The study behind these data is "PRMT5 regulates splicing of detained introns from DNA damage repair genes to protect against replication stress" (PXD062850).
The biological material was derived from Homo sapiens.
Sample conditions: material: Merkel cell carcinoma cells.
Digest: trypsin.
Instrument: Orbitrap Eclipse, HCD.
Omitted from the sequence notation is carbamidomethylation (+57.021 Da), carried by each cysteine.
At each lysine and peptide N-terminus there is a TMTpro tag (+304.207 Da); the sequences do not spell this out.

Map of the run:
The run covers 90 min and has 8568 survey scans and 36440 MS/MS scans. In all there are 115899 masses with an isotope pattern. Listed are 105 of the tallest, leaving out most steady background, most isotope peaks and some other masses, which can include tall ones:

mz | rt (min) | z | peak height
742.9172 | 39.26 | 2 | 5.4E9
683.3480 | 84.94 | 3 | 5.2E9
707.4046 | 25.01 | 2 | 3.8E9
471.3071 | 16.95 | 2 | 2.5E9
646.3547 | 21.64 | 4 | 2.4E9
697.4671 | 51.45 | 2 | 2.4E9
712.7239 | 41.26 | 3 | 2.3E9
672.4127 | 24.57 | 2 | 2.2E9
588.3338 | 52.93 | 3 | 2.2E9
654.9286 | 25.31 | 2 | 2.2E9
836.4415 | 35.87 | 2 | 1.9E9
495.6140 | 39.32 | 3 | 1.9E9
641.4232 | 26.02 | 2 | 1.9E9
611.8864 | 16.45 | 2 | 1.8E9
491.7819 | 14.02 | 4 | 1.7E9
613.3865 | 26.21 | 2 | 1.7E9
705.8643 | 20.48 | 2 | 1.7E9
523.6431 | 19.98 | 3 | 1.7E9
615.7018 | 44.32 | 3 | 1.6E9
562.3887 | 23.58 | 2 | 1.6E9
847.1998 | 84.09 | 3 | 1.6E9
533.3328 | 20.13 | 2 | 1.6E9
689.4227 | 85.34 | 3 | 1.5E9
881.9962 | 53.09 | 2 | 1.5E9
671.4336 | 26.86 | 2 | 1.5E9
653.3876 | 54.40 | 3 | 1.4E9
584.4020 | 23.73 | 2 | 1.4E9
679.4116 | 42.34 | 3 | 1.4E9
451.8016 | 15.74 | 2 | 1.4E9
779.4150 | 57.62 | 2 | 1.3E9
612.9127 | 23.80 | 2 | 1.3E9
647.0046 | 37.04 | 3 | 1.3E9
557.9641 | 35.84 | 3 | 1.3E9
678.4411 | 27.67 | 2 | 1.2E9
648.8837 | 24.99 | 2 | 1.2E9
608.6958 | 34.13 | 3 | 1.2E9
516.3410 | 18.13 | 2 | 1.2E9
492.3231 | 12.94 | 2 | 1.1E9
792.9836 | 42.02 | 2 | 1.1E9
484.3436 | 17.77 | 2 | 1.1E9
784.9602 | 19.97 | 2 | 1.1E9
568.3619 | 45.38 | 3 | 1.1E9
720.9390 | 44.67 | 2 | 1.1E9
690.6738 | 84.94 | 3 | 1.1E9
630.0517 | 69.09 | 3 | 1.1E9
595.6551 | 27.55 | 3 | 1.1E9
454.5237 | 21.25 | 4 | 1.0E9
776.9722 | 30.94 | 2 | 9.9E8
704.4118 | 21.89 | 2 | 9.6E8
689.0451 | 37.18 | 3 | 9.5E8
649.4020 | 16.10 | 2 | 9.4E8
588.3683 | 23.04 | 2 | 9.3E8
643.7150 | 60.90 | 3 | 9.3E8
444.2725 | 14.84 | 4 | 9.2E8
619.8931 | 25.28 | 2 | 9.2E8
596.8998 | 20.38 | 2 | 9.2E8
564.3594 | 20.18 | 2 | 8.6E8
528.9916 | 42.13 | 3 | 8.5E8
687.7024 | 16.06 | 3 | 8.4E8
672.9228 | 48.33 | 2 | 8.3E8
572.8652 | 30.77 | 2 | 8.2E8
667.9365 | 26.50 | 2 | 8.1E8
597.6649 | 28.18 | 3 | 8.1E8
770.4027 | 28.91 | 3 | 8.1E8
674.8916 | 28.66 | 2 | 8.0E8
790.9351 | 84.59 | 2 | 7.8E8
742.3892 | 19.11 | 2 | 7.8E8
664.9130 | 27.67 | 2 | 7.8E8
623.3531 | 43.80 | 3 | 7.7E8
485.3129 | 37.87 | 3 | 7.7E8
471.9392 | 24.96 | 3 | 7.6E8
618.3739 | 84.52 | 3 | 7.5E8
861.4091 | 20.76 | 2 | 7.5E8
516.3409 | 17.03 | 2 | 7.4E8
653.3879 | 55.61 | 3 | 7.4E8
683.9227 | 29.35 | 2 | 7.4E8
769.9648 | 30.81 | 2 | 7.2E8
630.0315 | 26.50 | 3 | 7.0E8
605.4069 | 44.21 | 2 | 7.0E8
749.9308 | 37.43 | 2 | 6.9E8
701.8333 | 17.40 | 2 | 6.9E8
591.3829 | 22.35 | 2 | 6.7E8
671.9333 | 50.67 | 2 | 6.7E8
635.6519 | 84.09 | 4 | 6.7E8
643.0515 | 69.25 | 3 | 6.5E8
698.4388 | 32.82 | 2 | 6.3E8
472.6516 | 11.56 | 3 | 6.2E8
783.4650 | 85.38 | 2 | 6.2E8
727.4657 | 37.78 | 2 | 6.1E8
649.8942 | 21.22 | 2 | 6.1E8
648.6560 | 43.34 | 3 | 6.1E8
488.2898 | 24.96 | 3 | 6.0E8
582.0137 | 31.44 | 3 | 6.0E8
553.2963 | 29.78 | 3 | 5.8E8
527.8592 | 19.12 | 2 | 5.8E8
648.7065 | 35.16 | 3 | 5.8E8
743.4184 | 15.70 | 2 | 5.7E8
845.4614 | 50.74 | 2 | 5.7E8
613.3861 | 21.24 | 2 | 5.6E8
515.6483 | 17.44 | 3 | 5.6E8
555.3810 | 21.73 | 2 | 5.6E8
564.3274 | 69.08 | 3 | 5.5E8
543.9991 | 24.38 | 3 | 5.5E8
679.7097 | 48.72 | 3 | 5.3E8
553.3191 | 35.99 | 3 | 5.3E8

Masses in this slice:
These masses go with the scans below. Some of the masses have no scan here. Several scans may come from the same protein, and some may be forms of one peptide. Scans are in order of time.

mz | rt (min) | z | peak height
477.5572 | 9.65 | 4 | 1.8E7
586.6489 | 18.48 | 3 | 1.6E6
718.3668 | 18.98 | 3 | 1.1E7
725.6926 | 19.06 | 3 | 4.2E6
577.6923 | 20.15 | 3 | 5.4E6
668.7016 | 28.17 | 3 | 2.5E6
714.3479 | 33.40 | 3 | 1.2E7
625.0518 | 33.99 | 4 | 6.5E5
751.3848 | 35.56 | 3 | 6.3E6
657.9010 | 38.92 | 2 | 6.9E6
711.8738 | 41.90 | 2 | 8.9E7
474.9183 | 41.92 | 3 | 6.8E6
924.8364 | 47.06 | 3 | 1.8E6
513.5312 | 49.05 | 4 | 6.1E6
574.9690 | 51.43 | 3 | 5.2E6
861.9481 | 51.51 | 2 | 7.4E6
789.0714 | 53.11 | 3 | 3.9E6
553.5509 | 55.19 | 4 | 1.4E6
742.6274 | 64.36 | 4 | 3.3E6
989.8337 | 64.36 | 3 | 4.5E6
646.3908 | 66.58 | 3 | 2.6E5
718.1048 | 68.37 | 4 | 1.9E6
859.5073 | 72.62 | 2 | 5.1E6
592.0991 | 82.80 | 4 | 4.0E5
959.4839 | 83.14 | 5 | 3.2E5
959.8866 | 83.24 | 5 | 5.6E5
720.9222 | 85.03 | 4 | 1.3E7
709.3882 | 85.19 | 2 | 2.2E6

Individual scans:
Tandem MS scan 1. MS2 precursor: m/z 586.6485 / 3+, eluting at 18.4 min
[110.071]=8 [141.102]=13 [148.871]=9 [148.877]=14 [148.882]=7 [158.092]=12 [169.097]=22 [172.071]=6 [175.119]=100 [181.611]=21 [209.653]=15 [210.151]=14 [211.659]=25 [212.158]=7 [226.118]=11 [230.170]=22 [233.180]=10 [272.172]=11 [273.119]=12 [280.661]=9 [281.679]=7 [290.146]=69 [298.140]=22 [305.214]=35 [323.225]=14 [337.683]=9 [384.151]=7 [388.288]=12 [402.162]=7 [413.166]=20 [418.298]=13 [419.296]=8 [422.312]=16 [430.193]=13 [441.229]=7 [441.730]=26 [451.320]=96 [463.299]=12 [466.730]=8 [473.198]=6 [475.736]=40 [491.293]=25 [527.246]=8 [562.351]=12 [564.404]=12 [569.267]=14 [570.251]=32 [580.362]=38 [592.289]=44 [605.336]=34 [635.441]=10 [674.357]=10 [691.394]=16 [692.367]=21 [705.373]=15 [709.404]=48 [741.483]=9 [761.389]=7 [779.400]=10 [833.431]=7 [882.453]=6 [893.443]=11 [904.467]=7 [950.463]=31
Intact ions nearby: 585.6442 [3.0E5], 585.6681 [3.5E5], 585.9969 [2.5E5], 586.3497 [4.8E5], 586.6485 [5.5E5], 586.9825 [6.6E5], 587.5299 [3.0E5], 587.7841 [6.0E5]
Call: WNSSNGVEEK
Certainty: high, 99%
Peak identities: 281.679 is y2-H2O++; 305.214 is whole tag; 451.320 is y1; 463.299 is a1; 491.293 is b1; 562.351 is y2-H2O; 580.362 is y2; 605.336 is b2; 674.357 is b3-H2O; 691.394 is y3-H2O; 692.367 is b3; 709.404 is y3; 761.389 is b4-H2O; 779.400 is b4; 893.443 is b5; 950.463 is b6

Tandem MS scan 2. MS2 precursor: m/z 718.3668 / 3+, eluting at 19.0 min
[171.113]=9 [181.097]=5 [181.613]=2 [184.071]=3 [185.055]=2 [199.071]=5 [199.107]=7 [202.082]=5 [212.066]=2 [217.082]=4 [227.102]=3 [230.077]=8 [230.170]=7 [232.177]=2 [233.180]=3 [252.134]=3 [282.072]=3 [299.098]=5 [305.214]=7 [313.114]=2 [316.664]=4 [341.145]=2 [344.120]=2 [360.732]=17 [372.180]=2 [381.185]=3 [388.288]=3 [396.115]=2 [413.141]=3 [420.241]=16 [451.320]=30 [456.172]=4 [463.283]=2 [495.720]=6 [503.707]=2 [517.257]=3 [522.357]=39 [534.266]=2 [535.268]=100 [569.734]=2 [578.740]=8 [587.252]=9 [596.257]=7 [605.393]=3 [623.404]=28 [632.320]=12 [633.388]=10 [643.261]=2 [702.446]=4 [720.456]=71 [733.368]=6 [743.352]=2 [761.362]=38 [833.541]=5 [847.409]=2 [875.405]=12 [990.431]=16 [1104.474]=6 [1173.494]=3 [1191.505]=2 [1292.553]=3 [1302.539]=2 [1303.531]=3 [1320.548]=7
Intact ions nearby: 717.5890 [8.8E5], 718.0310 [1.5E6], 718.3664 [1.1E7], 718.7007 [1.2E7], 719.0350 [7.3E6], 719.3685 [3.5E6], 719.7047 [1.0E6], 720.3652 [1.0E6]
Call: DDPENDNSELPTAK
Certainty: high, 99%
Peak identities: 171.113 is int PT-CO; 181.097 is int PT-H2O; 184.071 is int NS-H2O; 199.071 is int SE-H2O; 199.107 is int PT; 202.082 is int NS; 217.082 is int SE; 227.102 is int PE; 230.077 is int ND; 305.214 is whole tag; 341.145 is int PEN; 344.120 is int NDN; 360.732 is y4++; 420.241 is b1; 451.320 is y1; 456.172 is int DPEN; 517.257 is b2-H2O; 522.357 is y2; 535.268 is b2; 605.393 is y3-H2O; 623.404 is y3; 632.320 is b3; 702.446 is y4-H2O; 720.456 is y4; 733.368 is a4; 743.352 is b4-H2O; 761.362 is b4; 833.541 is y5; 847.409 is a5; 875.405 is b5; 990.431 is b6; 1104.474 is b7; 1173.494 is b8-H2O; 1191.505 is b8; 1292.553 is a9; 1302.539 is b9-H2O; 1303.531 is b9-NH3; 1320.548 is b9

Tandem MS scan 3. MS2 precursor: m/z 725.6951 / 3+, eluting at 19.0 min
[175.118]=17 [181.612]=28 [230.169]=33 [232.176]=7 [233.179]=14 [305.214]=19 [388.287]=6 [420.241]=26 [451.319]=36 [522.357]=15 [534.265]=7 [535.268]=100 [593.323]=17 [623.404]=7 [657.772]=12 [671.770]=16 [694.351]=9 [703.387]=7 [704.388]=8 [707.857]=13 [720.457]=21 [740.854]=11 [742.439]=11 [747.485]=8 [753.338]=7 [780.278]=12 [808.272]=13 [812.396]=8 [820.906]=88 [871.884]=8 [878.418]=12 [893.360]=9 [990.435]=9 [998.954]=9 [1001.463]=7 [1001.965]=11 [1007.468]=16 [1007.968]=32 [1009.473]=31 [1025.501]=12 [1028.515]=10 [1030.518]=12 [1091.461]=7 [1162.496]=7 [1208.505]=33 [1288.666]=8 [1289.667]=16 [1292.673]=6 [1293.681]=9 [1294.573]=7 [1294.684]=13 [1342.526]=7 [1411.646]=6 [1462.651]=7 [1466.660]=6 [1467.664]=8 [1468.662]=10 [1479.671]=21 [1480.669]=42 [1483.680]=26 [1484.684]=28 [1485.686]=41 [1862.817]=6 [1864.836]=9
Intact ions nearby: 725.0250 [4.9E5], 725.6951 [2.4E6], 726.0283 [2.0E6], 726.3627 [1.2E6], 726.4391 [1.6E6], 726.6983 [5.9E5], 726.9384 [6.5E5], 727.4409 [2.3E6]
Compared with scan 2, the neutral mass is about 21.98 Da heavier. Recurring here: scan 2's b1, b2, b6, y1, y2, y3 and y4. Shifted by that mass: scan 2's b9 to 1342.526.
Call: DDPENDNSELPTAK with a sodium ion in place of a proton (+21.982 Da); the site is not settled
Certainty: fairly high, 90%
Peak identities: 305.214 is whole tag; 420.241 is b1; 451.319 is y1; 522.357 is y2; 535.268 is b2; 593.323 is y8++; 623.404 is y3; 707.857 is y10++; 720.457 is y4; 812.396 is y12-NH3++; 820.906 is y12++; 878.418 is y13++; 990.435 is b6; 1342.526 is b9

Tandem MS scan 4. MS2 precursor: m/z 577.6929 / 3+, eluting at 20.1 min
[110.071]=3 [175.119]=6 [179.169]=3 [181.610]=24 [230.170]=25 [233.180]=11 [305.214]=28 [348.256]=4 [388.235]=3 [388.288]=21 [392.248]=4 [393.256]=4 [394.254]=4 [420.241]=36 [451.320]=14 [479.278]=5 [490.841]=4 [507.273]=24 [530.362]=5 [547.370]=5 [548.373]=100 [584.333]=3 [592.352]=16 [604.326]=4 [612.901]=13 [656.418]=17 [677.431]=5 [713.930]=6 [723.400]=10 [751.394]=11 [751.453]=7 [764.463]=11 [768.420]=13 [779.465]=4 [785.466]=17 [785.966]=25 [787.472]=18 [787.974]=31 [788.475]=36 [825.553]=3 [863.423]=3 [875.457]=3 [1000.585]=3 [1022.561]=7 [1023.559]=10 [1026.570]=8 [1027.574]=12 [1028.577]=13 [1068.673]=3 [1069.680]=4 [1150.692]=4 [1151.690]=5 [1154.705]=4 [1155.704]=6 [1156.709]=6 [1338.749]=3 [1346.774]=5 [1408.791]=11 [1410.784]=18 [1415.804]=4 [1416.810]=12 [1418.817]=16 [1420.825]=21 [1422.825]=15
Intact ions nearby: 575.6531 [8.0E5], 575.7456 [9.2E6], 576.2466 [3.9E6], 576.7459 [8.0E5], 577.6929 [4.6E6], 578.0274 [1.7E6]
Call: DSPFKPK
Certainty: high, 99%
Peak identities: 305.214 is whole tag; 392.248 is a1; 420.241 is b1; 451.320 is y1; 479.278 is a2; 490.841 is y3++; 507.273 is b2; 530.362 is y2-H2O; 548.373 is y2; 592.352 is b5++; 604.326 is b3; 612.901 is y5++; 656.418 is y6++; 677.431 is int PFK; 723.400 is a4; 751.394 is b4; 764.463 is int SPFK

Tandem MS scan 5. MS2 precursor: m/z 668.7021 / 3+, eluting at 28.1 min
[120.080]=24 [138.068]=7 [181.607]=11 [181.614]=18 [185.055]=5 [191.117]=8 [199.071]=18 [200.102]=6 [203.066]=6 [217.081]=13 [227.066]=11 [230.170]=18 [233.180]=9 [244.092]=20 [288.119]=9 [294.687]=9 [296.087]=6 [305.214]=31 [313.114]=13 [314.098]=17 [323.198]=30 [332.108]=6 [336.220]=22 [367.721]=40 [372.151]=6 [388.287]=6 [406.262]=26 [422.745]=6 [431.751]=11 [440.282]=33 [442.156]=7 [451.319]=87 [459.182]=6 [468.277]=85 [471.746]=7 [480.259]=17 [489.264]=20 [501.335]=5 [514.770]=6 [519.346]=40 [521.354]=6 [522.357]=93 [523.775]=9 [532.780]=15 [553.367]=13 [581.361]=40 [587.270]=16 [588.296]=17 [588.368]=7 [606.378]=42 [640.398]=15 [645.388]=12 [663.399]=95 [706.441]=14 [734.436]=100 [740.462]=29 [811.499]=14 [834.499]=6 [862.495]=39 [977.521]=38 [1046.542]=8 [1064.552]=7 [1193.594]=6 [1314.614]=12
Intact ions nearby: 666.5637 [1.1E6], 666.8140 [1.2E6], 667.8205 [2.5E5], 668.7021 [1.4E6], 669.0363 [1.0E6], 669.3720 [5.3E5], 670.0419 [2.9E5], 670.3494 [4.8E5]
Call: TLSGAQDSEAAFAK
Certainty: high, 99%
Peak identities: 120.080 is imm(F); 185.055 is int DS-H2O; 199.071 is int SE-H2O; 200.102 is int AQ; 203.066 is int DS; 217.081 is int SE; 244.092 is int QD; 288.119 is int SEA; 305.214 is whole tag; 314.098 is int DSE-H2O; 332.108 is int DSE; 372.151 is int GAQD; 406.262 is b1; 451.319 is y1; 501.335 is b2-H2O; 519.346 is b2; 522.357 is y2; 588.368 is b3-H2O; 606.378 is b3; 645.388 is b4-H2O; 663.399 is b4; 706.441 is a5; 734.436 is b5; 740.462 is y4; 811.499 is y5; 834.499 is a6; 862.495 is b6; 977.521 is b7; 1046.542 is b8-H2O; 1064.552 is b8; 1193.594 is b9

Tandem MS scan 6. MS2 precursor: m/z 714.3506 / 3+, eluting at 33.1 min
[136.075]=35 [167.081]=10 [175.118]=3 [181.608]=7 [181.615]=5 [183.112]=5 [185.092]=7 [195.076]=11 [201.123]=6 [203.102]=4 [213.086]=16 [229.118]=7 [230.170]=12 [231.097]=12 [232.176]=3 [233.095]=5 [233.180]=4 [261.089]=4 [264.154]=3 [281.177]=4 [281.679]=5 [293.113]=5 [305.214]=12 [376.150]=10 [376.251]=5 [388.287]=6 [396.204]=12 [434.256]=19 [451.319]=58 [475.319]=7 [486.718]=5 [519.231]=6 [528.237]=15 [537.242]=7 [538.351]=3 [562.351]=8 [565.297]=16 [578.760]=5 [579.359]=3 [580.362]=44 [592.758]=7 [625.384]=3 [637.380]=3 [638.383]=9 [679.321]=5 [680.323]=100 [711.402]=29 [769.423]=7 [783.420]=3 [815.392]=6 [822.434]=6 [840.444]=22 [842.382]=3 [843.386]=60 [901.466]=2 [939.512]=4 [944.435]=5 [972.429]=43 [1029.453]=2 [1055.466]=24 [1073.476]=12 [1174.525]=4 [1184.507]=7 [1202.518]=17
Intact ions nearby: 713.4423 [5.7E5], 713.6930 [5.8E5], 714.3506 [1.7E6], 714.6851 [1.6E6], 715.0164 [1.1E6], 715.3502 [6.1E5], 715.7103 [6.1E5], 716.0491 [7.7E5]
Call: EMDYETEVEMEK
Certainty: high, 99%
Peak identities: 136.075 is imm(Y); 201.123 is int EV-CO; 203.102 is int ET-CO; 213.086 is int ET-H2O; 229.118 is int EV; 231.097 is int ET; 233.095 is int EM-CO; 261.089 is int EM; 281.679 is y2-H2O++; 293.113 is int YE; 305.214 is whole tag; 434.256 is b1; 451.319 is y1; 562.351 is y2-H2O; 565.297 is b2; 580.362 is y2; 680.323 is b3; 711.402 is y3; 815.392 is a4; 822.434 is y4-H2O; 840.444 is y4; 843.386 is b4; 939.512 is y5; 944.435 is a5; 972.429 is b5; 1055.466 is b6-H2O; 1073.476 is b6; 1174.525 is a7; 1184.507 is b7-H2O; 1202.518 is b7

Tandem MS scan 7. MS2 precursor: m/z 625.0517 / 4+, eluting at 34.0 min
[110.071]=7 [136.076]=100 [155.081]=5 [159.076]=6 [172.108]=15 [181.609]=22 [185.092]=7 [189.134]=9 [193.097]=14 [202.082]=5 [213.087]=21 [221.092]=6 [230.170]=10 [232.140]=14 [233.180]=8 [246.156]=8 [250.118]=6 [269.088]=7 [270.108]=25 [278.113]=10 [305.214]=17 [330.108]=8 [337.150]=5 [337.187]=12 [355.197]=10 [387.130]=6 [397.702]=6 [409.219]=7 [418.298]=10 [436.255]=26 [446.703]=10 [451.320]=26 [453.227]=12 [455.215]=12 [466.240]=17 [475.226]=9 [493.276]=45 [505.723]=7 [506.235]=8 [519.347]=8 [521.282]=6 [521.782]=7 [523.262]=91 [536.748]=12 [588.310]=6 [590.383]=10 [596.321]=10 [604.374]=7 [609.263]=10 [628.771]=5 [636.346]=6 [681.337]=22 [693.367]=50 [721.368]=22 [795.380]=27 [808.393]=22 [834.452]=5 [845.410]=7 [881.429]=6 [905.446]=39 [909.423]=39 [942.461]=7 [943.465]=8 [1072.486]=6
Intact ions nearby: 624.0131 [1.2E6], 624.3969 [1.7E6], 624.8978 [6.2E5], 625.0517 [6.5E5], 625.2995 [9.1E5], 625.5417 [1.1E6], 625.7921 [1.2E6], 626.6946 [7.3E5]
Call: ITAEDCTMEVTPGAEIQDGR
Certainty: fairly high, 90%
Peak identities: 232.140 is y2; 305.214 is whole tag; 418.298 is b1; 475.226 is y4; 519.347 is b2; 588.310 is y5; 590.383 is b3; 834.452 is b5; 845.410 is y8; 942.461 is y9; 943.465 is y9 13C

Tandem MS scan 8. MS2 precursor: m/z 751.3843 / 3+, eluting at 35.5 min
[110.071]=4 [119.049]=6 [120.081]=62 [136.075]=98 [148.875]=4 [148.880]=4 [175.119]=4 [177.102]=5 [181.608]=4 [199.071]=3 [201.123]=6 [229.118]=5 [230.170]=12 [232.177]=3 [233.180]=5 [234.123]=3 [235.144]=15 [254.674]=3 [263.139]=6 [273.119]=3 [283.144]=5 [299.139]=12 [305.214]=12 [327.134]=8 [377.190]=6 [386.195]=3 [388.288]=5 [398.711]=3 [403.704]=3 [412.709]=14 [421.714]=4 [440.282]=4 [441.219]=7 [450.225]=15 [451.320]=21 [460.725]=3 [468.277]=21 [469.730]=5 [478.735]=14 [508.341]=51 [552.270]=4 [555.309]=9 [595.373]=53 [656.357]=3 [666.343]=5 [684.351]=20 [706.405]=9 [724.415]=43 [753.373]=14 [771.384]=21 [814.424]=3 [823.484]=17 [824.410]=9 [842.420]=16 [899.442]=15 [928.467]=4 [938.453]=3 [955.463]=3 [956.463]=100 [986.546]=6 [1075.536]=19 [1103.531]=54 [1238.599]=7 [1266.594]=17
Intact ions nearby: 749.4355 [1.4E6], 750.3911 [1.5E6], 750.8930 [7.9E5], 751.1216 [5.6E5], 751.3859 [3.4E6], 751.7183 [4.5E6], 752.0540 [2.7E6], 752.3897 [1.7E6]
Call: YSESAGGFYYVESGK
Certainty: high, 99%
Peak identities: 120.081 is imm(F); 136.075 is imm(Y); 201.123 is int VE-CO; 229.118 is int VE; 235.144 is int YV-CO; 254.674 is y2++; 263.139 is int YV; 273.119 is int SAGG; 299.139 is int YY-CO; 305.214 is whole tag; 327.134 is int YY; 440.282 is a1; 451.320 is y1; 468.277 is b1; 508.341 is y2; 555.309 is b2; 595.373 is y3; 656.357 is a3; 666.343 is b3-H2O; 684.351 is b3; 706.405 is y4-H2O; 724.415 is y4; 753.373 is b4-H2O; 771.384 is b4; 814.424 is a5; 823.484 is y5; 824.410 is b5-H2O; 842.420 is b5; 899.442 is b6; 928.467 is a7; 938.453 is b7-H2O; 956.463 is b7; 986.546 is y6; 1075.536 is a8; 1103.531 is b8; 1238.599 is a9; 1266.594 is b9

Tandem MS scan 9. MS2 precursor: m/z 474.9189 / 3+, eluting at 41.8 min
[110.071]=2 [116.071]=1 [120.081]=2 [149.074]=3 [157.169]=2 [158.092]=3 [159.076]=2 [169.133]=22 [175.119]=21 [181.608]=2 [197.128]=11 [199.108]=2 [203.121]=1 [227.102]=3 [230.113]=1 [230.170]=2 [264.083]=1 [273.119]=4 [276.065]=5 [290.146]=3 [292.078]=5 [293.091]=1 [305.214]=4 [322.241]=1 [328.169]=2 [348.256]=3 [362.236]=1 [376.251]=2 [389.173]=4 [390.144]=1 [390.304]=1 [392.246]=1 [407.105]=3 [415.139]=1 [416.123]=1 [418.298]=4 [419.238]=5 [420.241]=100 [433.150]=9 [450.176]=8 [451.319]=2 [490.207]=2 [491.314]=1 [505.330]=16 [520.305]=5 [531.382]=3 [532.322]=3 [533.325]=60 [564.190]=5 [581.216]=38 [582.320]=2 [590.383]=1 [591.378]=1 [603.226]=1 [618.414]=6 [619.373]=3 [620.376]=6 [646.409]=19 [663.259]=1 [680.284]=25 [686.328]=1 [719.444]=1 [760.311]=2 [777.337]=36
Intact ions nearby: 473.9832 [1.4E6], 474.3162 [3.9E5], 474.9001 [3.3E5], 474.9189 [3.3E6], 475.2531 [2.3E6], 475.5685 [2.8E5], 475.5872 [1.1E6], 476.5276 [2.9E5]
Call: DLLPVMCDR
Certainty: high, 99%
Peak identities: 158.092 is y1-NH3; 169.133 is int PV-CO; 175.119 is y1; 197.128 is int PV; 264.083 is int MC-CO; 273.119 is y2-NH3; 276.065 is int CD; 290.146 is y2; 292.078 is int MC; 305.214 is whole tag; 328.169 is int PVM; 389.173 is y6++; 392.246 is a1; 407.105 is int MCD; 420.241 is b1; 433.150 is y3-NH3; 450.176 is y3; 505.330 is a2; 533.325 is b2; 564.190 is y4-NH3; 581.216 is y4; 603.226 is int PVMCD; 618.414 is a3; 646.409 is b3; 663.259 is y5-NH3; 680.284 is y5; 760.311 is y6-NH3; 777.337 is y6

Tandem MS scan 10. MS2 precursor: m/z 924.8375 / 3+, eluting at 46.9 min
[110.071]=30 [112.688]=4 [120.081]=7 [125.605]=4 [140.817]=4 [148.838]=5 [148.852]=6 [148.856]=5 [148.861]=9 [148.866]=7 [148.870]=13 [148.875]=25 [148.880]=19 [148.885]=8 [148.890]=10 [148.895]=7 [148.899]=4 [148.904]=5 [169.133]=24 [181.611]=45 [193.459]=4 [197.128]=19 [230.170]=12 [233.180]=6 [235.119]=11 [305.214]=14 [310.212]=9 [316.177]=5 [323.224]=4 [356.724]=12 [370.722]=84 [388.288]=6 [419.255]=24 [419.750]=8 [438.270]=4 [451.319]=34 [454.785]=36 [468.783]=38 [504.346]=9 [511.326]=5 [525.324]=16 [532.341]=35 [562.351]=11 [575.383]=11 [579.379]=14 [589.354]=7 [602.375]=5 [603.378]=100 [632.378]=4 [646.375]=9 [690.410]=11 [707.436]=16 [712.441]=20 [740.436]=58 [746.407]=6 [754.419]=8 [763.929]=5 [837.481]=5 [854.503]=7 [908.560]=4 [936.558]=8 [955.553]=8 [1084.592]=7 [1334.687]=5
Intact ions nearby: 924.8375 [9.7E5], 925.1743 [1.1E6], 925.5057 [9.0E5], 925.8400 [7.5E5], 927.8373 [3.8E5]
Call: NLAHPVIQNFSYETFQQK
Certainty: high, 99%
Peak identities: 110.071 is imm(H); 120.081 is imm(F); 169.133 is int PV-CO; 197.128 is int PV; 235.119 is int HP; 305.214 is whole tag; 310.212 is int PVI; 370.722 is b4++; 419.255 is b1; 438.270 is int PVIQ; 451.319 is y1; 468.783 is b6++; 504.346 is a2; 525.324 is b7++; 532.341 is b2; 562.351 is y2-NH3; 575.383 is a3; 579.379 is y2; 589.354 is b8++; 603.378 is b3; 646.375 is b9++; 690.410 is y3-NH3; 707.436 is y3; 712.441 is a4; 740.436 is b4; 754.419 is b11-H2O++; 837.481 is b5; 854.503 is y4; 908.560 is a6; 936.558 is b6; 955.553 is y5; 1084.592 is y6; 1334.687 is y8

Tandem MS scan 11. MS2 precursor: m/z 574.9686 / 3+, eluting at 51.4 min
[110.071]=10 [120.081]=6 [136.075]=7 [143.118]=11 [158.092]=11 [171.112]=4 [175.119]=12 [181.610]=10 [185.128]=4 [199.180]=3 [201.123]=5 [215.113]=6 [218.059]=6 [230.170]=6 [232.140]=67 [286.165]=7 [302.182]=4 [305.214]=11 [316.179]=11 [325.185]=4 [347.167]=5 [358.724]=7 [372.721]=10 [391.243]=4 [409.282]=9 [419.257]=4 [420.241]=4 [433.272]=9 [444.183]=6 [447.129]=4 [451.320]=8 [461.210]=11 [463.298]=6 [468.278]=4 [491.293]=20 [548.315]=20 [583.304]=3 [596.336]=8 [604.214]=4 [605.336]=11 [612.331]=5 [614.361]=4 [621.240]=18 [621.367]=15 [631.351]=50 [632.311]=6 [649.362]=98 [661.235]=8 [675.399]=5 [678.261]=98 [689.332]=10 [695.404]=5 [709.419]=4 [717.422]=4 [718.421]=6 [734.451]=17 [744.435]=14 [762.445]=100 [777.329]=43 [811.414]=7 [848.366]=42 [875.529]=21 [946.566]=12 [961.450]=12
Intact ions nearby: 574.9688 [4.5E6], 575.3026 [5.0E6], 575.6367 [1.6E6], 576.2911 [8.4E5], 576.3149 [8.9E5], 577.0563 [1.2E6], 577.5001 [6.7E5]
Call: WGTLLAVGCNDGR
Certainty: high, 99%
Peak identities: 143.118 is int AV-CO; 158.092 is y1-NH3; 171.112 is int AV; 175.119 is y1; 185.128 is int LA; 215.113 is y2-NH3; 218.059 is int GC; 232.140 is y2; 305.214 is whole tag; 347.167 is y3; 444.183 is y4-NH3; 447.129 is int GCND; 461.210 is y4; 463.298 is a1; 491.293 is b1; 548.315 is b2; 604.214 is y5-NH3; 621.240 is y5; 621.367 is a3; 631.351 is b3-H2O; 649.362 is b3; 661.235 is y6-NH3; 678.261 is y6; 734.451 is a4; 744.435 is b4-H2O; 762.445 is b4; 777.329 is y7; 848.366 is y8; 875.529 is b5; 946.566 is b6; 961.450 is y9

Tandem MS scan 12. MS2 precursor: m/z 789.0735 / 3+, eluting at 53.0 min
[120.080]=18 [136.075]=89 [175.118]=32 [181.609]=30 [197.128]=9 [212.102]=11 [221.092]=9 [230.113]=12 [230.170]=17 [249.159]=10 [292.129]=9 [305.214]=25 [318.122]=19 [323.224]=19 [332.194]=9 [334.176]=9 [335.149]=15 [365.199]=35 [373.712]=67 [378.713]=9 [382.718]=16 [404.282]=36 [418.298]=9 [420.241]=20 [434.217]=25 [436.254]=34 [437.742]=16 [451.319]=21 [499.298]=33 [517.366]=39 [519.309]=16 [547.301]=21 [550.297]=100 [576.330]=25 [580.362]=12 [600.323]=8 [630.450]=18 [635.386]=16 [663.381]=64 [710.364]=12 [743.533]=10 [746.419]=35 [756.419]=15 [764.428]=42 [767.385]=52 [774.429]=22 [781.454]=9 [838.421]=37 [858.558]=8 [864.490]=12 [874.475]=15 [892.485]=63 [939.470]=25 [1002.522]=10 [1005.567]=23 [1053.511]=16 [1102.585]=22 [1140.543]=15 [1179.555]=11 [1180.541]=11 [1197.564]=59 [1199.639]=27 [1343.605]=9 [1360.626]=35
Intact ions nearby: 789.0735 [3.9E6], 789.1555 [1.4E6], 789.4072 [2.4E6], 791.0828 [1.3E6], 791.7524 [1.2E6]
Call: MNLTQLYGSNTAGYIVCR
Certainty: high, 99%
Peak identities: 136.075 is imm(Y); 175.118 is y1; 212.102 is int TQ-H2O; 221.092 is int YG; 230.113 is int TQ; 292.129 is int AGY; 305.214 is whole tag; 318.122 is y2-NH3; 334.176 is int LYG; 335.149 is y2; 434.217 is y3; 436.254 is b1; 547.301 is y4; 550.297 is b2; 635.386 is a3; 663.381 is b3; 710.364 is y5; 746.419 is b4-H2O; 764.428 is b4; 767.385 is y6; 838.421 is y7; 864.490 is a5; 874.475 is b5-H2O; 892.485 is b5; 939.470 is y8; 1005.567 is b6; 1053.511 is y9; 1140.543 is y10; 1179.555 is y11-H2O; 1180.541 is y11-NH3; 1197.564 is y11; 1343.605 is y12-NH3; 1360.626 is y12

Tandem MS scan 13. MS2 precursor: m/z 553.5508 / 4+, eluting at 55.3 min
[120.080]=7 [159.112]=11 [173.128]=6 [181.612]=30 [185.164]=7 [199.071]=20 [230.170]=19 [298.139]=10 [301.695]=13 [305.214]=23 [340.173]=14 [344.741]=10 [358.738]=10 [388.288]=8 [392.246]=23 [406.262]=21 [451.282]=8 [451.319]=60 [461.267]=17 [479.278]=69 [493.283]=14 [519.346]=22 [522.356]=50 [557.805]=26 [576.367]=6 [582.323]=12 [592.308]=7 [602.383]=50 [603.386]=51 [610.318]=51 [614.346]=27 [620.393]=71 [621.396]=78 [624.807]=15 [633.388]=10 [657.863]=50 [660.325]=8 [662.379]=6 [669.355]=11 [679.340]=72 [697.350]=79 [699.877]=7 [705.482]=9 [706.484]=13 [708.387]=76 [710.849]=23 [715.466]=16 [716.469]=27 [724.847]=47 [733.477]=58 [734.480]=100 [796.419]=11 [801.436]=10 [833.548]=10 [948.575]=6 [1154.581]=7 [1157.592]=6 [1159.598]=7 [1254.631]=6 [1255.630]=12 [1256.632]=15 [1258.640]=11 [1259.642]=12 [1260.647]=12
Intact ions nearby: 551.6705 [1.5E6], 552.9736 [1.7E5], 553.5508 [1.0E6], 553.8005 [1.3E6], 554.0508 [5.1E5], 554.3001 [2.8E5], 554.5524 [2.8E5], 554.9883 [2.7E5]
Call: SSMSVTSLEAELQAK with a sodium ion in place of a proton (+21.982 Da) (unlocalised)
Certainty: fairly high, 90%
Peak identities: 305.214 is whole tag; 392.246 is b1; 451.282 is a2; 451.319 is y1; 461.267 is b2-H2O; 479.278 is b2; 493.283 is y6++; 522.356 is y2; 557.805 is y7++; 582.323 is a3; 592.308 is b3-H2O; 610.318 is b3; 614.346 is y8++; 633.388 is y3-NH3; 657.863 is y9++; 669.355 is a4; 679.340 is b4-H2O; 697.350 is b4; 699.877 is y10-NH3++; 708.387 is y10++; 796.419 is b5; 801.436 is y12++

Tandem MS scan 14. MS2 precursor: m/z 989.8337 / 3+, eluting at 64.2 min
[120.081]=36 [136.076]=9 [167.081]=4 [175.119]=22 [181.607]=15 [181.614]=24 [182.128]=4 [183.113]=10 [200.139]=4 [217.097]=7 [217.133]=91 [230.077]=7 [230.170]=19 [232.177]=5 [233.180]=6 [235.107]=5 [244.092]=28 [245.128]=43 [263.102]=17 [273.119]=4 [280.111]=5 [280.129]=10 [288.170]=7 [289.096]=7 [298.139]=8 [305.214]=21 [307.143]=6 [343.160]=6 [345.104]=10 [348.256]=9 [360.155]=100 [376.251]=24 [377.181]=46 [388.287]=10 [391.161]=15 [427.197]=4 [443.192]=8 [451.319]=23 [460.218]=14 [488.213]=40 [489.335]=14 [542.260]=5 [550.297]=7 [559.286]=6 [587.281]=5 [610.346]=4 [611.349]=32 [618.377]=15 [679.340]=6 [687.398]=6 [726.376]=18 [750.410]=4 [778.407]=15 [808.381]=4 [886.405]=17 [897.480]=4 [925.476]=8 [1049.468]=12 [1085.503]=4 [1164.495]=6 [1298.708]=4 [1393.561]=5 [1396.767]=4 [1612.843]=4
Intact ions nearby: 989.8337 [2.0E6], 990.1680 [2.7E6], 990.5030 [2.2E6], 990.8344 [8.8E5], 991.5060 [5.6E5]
Call: ALECFCQAASEVGKEEFLDR
Certainty: high, 99%
Peak identities: 120.081 is imm(F); 175.119 is y1; 273.119 is y2-NH3; 305.214 is whole tag; 348.256 is a1; 376.251 is b1; 489.335 is b2; 550.297 is y4; 618.377 is b3; 679.340 is y5; 750.410 is a4; 778.407 is b4; 808.381 is y6; 897.480 is a5; 925.476 is b5; 1085.503 is b6; 1396.767 is y9; 1612.843 is y11

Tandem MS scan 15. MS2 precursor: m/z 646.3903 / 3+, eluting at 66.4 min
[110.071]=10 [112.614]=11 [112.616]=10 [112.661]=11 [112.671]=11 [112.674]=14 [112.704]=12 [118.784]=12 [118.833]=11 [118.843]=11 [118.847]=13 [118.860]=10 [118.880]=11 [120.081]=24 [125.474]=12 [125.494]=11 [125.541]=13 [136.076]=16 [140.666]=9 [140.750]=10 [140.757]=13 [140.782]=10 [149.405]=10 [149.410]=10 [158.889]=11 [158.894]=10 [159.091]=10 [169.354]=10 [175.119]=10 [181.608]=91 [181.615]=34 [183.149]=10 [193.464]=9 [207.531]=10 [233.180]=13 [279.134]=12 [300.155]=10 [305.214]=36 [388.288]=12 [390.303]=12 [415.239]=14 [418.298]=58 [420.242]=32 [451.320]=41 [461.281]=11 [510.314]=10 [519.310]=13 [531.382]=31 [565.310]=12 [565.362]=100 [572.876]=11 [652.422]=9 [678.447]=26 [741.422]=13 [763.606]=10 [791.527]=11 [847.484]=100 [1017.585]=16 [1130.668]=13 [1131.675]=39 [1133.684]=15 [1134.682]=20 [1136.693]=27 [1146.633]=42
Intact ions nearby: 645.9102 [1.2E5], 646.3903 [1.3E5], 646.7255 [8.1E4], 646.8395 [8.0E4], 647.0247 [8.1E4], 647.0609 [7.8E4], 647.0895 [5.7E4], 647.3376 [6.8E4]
Call: LLNSDLGELINK
Certainty: high, 99%
Peak identities: 300.155 is int LGE; 305.214 is whole tag; 390.303 is a1; 418.298 is b1; 451.320 is y1; 531.382 is b2; 565.362 is y2; 678.447 is y3; 791.527 is y4; 847.484 is b5; 1017.585 is b7; 1146.633 is b8

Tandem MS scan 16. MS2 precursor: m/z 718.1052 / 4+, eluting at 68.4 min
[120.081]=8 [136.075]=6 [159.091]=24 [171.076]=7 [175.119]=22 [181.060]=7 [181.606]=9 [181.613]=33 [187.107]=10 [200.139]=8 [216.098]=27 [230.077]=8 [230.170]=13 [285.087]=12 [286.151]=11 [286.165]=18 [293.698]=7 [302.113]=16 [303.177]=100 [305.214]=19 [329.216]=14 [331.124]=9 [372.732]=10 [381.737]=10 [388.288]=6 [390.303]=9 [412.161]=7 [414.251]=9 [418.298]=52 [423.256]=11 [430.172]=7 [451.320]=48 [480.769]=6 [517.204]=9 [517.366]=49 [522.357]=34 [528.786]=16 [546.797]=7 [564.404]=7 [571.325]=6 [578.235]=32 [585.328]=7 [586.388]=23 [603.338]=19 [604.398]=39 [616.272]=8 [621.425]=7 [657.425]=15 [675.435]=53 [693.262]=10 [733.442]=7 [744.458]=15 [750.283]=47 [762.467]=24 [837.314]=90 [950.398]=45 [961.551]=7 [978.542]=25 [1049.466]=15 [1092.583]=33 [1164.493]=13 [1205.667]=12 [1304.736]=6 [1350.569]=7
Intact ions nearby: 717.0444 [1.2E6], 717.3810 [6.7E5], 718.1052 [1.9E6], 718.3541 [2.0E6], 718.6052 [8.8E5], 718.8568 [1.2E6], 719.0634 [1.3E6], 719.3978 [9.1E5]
Call: LVSASTDNIVSQWDVLSGDCDQR
Certainty: high, 99%
Peak identities: 159.091 is imm(W); 175.119 is y1; 187.107 is int VS; 216.098 is int SQ; 230.077 is int DN; 286.151 is y2-NH3; 302.113 is int WD; 303.177 is y2; 305.214 is whole tag; 331.124 is int TDN; 390.303 is a1; 418.298 is b1; 430.172 is int QWD; 517.204 is int SQWD; 517.366 is b2; 578.235 is y4; 586.388 is b3-H2O; 604.398 is b3; 657.425 is b4-H2O; 675.435 is b4; 693.262 is y5; 744.458 is b5-H2O; 750.283 is y6; 762.467 is b5; 837.314 is y7; 950.398 is y8; 978.542 is b7; 1049.466 is y9; 1092.583 is b8; 1164.493 is y10; 1205.667 is b9; 1304.736 is b10; 1350.569 is y11

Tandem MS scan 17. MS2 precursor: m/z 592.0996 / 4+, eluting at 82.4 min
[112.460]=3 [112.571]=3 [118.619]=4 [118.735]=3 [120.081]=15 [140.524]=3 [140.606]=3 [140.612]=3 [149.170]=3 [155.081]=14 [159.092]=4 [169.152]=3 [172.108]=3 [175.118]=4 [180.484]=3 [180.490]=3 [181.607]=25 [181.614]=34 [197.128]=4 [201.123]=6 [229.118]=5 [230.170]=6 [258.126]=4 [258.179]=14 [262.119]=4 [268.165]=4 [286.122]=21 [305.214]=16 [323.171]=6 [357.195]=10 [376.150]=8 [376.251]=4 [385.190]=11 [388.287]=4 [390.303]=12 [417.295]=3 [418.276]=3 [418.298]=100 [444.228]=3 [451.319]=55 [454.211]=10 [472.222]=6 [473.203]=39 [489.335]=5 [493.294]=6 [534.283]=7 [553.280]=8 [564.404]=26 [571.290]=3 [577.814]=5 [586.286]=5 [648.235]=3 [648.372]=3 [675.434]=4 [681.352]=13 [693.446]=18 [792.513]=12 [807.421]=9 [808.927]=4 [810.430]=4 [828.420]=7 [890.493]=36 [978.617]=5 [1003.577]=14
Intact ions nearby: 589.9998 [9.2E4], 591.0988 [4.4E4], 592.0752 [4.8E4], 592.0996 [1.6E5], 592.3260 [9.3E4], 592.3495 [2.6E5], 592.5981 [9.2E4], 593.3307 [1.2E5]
Call: LPPYDIPGMVSVVELK
Certainty: high, 99%
Peak identities: 155.081 is int PG; 201.123 is int DI-CO; 229.118 is int DI; 268.165 is int IPG; 286.122 is int PGM; 305.214 is whole tag; 376.150 is int PYD; 385.190 is int PGMV; 390.303 is a1; 418.298 is b1; 451.319 is y1; 472.222 is int PGMVS; 473.203 is int PPYD; 564.404 is y2; 571.290 is int PGMVSV; 586.286 is int PPYDI; 675.434 is y3-H2O; 693.446 is y3; 792.513 is y4; 890.493 is b5; 978.617 is y6; 1003.577 is b6

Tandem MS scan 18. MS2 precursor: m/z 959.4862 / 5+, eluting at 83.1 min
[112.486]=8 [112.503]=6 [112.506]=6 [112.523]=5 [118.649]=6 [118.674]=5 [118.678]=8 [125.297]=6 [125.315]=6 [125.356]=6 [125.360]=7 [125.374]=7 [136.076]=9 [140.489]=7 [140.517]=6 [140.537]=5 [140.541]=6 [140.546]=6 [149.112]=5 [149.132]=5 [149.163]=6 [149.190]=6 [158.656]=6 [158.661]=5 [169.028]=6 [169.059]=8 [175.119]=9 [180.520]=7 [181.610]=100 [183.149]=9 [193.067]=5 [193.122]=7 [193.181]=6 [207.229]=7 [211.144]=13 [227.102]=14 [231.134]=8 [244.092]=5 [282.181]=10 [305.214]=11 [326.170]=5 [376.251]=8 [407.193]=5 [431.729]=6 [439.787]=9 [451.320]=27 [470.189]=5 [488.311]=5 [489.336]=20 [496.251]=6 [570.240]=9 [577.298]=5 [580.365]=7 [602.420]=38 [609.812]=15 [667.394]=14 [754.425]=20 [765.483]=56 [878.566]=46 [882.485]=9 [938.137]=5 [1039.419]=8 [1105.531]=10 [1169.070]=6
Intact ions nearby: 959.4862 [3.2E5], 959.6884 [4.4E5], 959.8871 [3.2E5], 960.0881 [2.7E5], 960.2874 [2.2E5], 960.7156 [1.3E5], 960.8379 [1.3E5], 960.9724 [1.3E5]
Call: ALLYLPIAPEVEDPEENPYGPPPDAVQTSLM[Oxidation]DEGASSEK
Certainty: fairly high, 90%
Peak identities: 136.076 is imm(Y); 282.181 is int PIA; 305.214 is whole tag; 326.170 is int PEV; 376.251 is b1; 407.193 is int PPPD; 451.320 is y1; 470.189 is int PEEN; 489.336 is b2; 570.240 is int PEVED; 577.298 is int PPPDAV; 580.365 is y2; 602.420 is b3; 667.394 is y3; 754.425 is y4; 765.483 is b4; 878.566 is b5; 882.485 is y6

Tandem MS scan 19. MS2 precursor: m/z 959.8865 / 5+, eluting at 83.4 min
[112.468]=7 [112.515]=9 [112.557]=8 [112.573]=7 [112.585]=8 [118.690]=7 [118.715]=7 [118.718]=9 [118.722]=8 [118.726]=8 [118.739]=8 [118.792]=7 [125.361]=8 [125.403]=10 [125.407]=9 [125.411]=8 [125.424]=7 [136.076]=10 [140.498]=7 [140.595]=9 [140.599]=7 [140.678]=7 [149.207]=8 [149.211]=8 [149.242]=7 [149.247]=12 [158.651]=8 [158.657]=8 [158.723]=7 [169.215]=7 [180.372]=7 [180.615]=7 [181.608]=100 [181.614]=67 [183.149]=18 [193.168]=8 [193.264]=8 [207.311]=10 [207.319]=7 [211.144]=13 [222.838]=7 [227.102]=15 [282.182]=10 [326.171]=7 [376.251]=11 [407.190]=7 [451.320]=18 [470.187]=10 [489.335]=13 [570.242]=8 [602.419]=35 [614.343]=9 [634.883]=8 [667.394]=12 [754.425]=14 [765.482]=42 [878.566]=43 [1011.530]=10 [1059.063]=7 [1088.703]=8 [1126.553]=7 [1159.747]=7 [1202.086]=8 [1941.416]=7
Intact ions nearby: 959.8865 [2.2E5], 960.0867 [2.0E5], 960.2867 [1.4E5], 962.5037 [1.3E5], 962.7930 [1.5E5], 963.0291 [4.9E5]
Call: ALLYLPIAPEVEDPEENPYGPPPDAVQTSLM[Oxidation]DEGASSEK as its M+2 isotope
Certainty: fairly high, 85%
Alternative assignments: other - very low, 15%
Peak identities: 136.076 is imm(Y); 282.182 is int PIA; 326.171 is int PEV; 376.251 is b1; 407.190 is int PPPD; 451.320 is y1; 470.187 is int PEEN; 489.335 is b2; 570.242 is int PEVED; 602.419 is b3; 667.394 is y3; 754.425 is y4; 765.482 is b4; 878.566 is b5; 1011.530 is y7; 1088.703 is b7; 1126.553 is y8; 1159.747 is b8

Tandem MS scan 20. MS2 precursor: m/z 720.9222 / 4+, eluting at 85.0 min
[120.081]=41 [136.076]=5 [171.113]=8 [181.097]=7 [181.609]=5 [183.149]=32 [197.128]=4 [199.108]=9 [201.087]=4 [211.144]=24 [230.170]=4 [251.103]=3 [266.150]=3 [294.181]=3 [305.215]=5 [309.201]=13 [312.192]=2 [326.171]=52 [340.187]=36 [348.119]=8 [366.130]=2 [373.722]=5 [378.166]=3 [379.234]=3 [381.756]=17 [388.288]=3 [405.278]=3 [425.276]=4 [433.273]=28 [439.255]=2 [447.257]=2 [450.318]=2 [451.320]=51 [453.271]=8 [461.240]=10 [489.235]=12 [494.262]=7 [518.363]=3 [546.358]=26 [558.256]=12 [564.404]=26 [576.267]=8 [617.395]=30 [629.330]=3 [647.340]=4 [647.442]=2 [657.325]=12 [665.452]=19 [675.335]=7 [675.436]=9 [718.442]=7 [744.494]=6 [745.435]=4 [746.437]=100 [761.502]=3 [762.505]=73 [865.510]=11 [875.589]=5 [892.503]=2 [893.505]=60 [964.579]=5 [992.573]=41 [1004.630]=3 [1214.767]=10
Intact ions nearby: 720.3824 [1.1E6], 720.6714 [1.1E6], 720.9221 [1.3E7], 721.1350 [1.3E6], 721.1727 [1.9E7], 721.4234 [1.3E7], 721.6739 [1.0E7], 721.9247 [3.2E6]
Call: QLAEFVPLDYSVPIEIPTIK
Certainty: high, 99%
Peak identities: 120.081 is imm(F); 136.076 is imm(Y); 171.113 is int PT-CO; 181.097 is int PT-H2O; 183.149 is int PL-CO; 197.128 is int VP; 199.108 is int PT; 201.087 is int AE; 211.144 is int PL; 251.103 is int YS; 294.181 is int IPT-H2O; 305.215 is whole tag; 312.192 is int IPT; 326.171 is int PLD; 340.187 is int PIE; 348.119 is int DYS-H2O; 366.130 is int DYS; 381.756 is y4++; 405.278 is a1; 425.276 is int IPTI; 433.273 is b1; 439.255 is int VPIE; 451.320 is y1; 453.271 is int PIEI; 461.240 is int LAEF; 489.235 is int PLDY; 518.363 is a2; 546.358 is b2; 564.404 is y2; 576.267 is int PLDYS; 617.395 is b3; 647.442 is y3-H2O; 665.452 is y3; 675.335 is int PLDYSV; 718.442 is a4; 744.494 is y4-H2O; 746.437 is b4; 762.505 is y4; 865.510 is a5; 875.589 is y5; 893.505 is b5; 964.579 is a6; 992.573 is b6; 1004.630 is y6; 1214.767 is y8

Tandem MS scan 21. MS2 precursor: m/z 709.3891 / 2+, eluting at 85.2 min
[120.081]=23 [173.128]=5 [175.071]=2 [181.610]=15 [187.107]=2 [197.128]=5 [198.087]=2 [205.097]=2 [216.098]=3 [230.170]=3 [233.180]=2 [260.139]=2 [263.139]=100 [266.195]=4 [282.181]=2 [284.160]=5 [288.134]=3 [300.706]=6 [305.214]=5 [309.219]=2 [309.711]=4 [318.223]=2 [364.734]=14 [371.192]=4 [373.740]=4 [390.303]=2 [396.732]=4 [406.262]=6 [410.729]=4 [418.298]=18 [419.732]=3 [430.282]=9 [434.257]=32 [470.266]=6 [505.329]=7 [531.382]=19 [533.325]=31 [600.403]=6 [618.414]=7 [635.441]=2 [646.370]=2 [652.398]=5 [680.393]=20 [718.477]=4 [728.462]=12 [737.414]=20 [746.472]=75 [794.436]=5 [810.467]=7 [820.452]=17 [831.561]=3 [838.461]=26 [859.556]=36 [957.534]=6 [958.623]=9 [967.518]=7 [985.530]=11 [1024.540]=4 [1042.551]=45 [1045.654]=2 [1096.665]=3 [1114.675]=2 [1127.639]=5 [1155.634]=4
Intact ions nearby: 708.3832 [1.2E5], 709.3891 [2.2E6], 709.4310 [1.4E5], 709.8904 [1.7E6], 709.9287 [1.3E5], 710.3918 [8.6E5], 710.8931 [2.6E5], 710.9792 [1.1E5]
Call: EVFGTFGIPF
Certainty: high, 99%
Peak identities: 120.081 is imm(F); 205.097 is int FG; 263.139 is y2; 305.214 is whole tag; 406.262 is a1; 434.257 is b1; 505.329 is a2; 533.325 is b2; 652.398 is a3; 680.393 is b3; 737.414 is b4; 810.467 is a5; 820.452 is b5-H2O; 838.461 is b5; 957.534 is a6; 967.518 is b6-H2O; 985.530 is b6; 1024.540 is b7-H2O; 1042.551 is b7; 1127.639 is a8; 1155.634 is b8

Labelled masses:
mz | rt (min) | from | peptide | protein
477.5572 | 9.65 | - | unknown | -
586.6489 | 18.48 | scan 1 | WNSSNGVEEK | TERF2
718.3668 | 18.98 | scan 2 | DDPENDNSELPTAK | USP7
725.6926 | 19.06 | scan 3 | DDPENDNSELPTAK plus a sodium ion in place of a proton (+21.982 Da), site not determined | USP7
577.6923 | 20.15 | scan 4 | DSPFKPK | RBBP5
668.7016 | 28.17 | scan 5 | TLSGAQDSEAAFAK | TERF2
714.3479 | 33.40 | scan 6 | EMDYETEVEMEK | NUP160
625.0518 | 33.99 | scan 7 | ITAEDCTMEVTPGAEIQDGR | FIP1L1
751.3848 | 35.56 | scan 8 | YSESAGGFYYVESGK | NUP160
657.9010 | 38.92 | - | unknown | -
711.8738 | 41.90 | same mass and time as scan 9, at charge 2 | DLLPVMCDR | USP7
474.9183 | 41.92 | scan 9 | DLLPVMCDR | USP7
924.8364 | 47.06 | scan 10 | NLAHPVIQNFSYETFQQK | TERF2
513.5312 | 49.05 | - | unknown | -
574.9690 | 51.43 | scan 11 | WGTLLAVGCNDGR | RBBP5
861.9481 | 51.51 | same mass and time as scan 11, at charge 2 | WGTLLAVGCNDGR | RBBP5
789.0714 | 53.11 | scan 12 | MNLTQLYGSNTAGYIVCR | NUP160
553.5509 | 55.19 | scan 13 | SSMSVTSLEAELQAK plus a sodium ion in place of a proton (+21.982 Da), site not determined | SFXN1
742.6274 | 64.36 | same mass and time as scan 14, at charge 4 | ALECFCQAASEVGKEEFLDR | NUP160
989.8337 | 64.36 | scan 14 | ALECFCQAASEVGKEEFLDR | NUP160
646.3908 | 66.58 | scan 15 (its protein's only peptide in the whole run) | LLNSDLGELINK | PTK2 (rests on one peptide)
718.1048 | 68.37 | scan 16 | LVSASTDNIVSQWDVLSGDCDQR | RBBP5
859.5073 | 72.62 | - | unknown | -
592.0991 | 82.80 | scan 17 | LPPYDIPGMVSVVELK | NUP160
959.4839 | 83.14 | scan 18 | ALLYLPIAPEVEDPEENPYGPPPDAVQTSLM[Oxidation]DEGASSEK | RBBP5
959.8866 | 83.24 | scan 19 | ALLYLPIAPEVEDPEENPYGPPPDAVQTSLM[Oxidation]DEGASSEK as its M+2 isotope | RBBP5
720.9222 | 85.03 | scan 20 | QLAEFVPLDYSVPIEIPTIK | MRPS30
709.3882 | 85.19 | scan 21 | EVFGTFGIPF | USP7

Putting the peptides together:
- Scans 1, 5 and 10: 3 peptides of Telomeric repeat-binding factor 2 (TERF2, Q15554). These scans cover residues 245-262, 336-349 and 453-462 of its 542 residues.
- Scans 2, 3, 9 and 21: 3 peptides of Ubiquitin carboxyl-terminal hydrolase 7 (USP7, Q93009). These scans cover residues 715-723, 771-784 and 998-1007 of its 1102 residues.
- Scans 4, 11, 16, 18 and 19: 4 peptides of Retinoblastoma-binding protein 5 (RBBP5, Q15291). These scans cover residues 35-47, 81-103, 398-436 and 496-502 of its 538 residues.
- Scans 6, 8, 12, 14 and 17: 5 peptides of Nuclear pore complex protein Nup160 (NUP160, Q12769). These scans cover residues 79-93, 243-258, 678-689, 701-718 and 926-945 of its 1436 residues.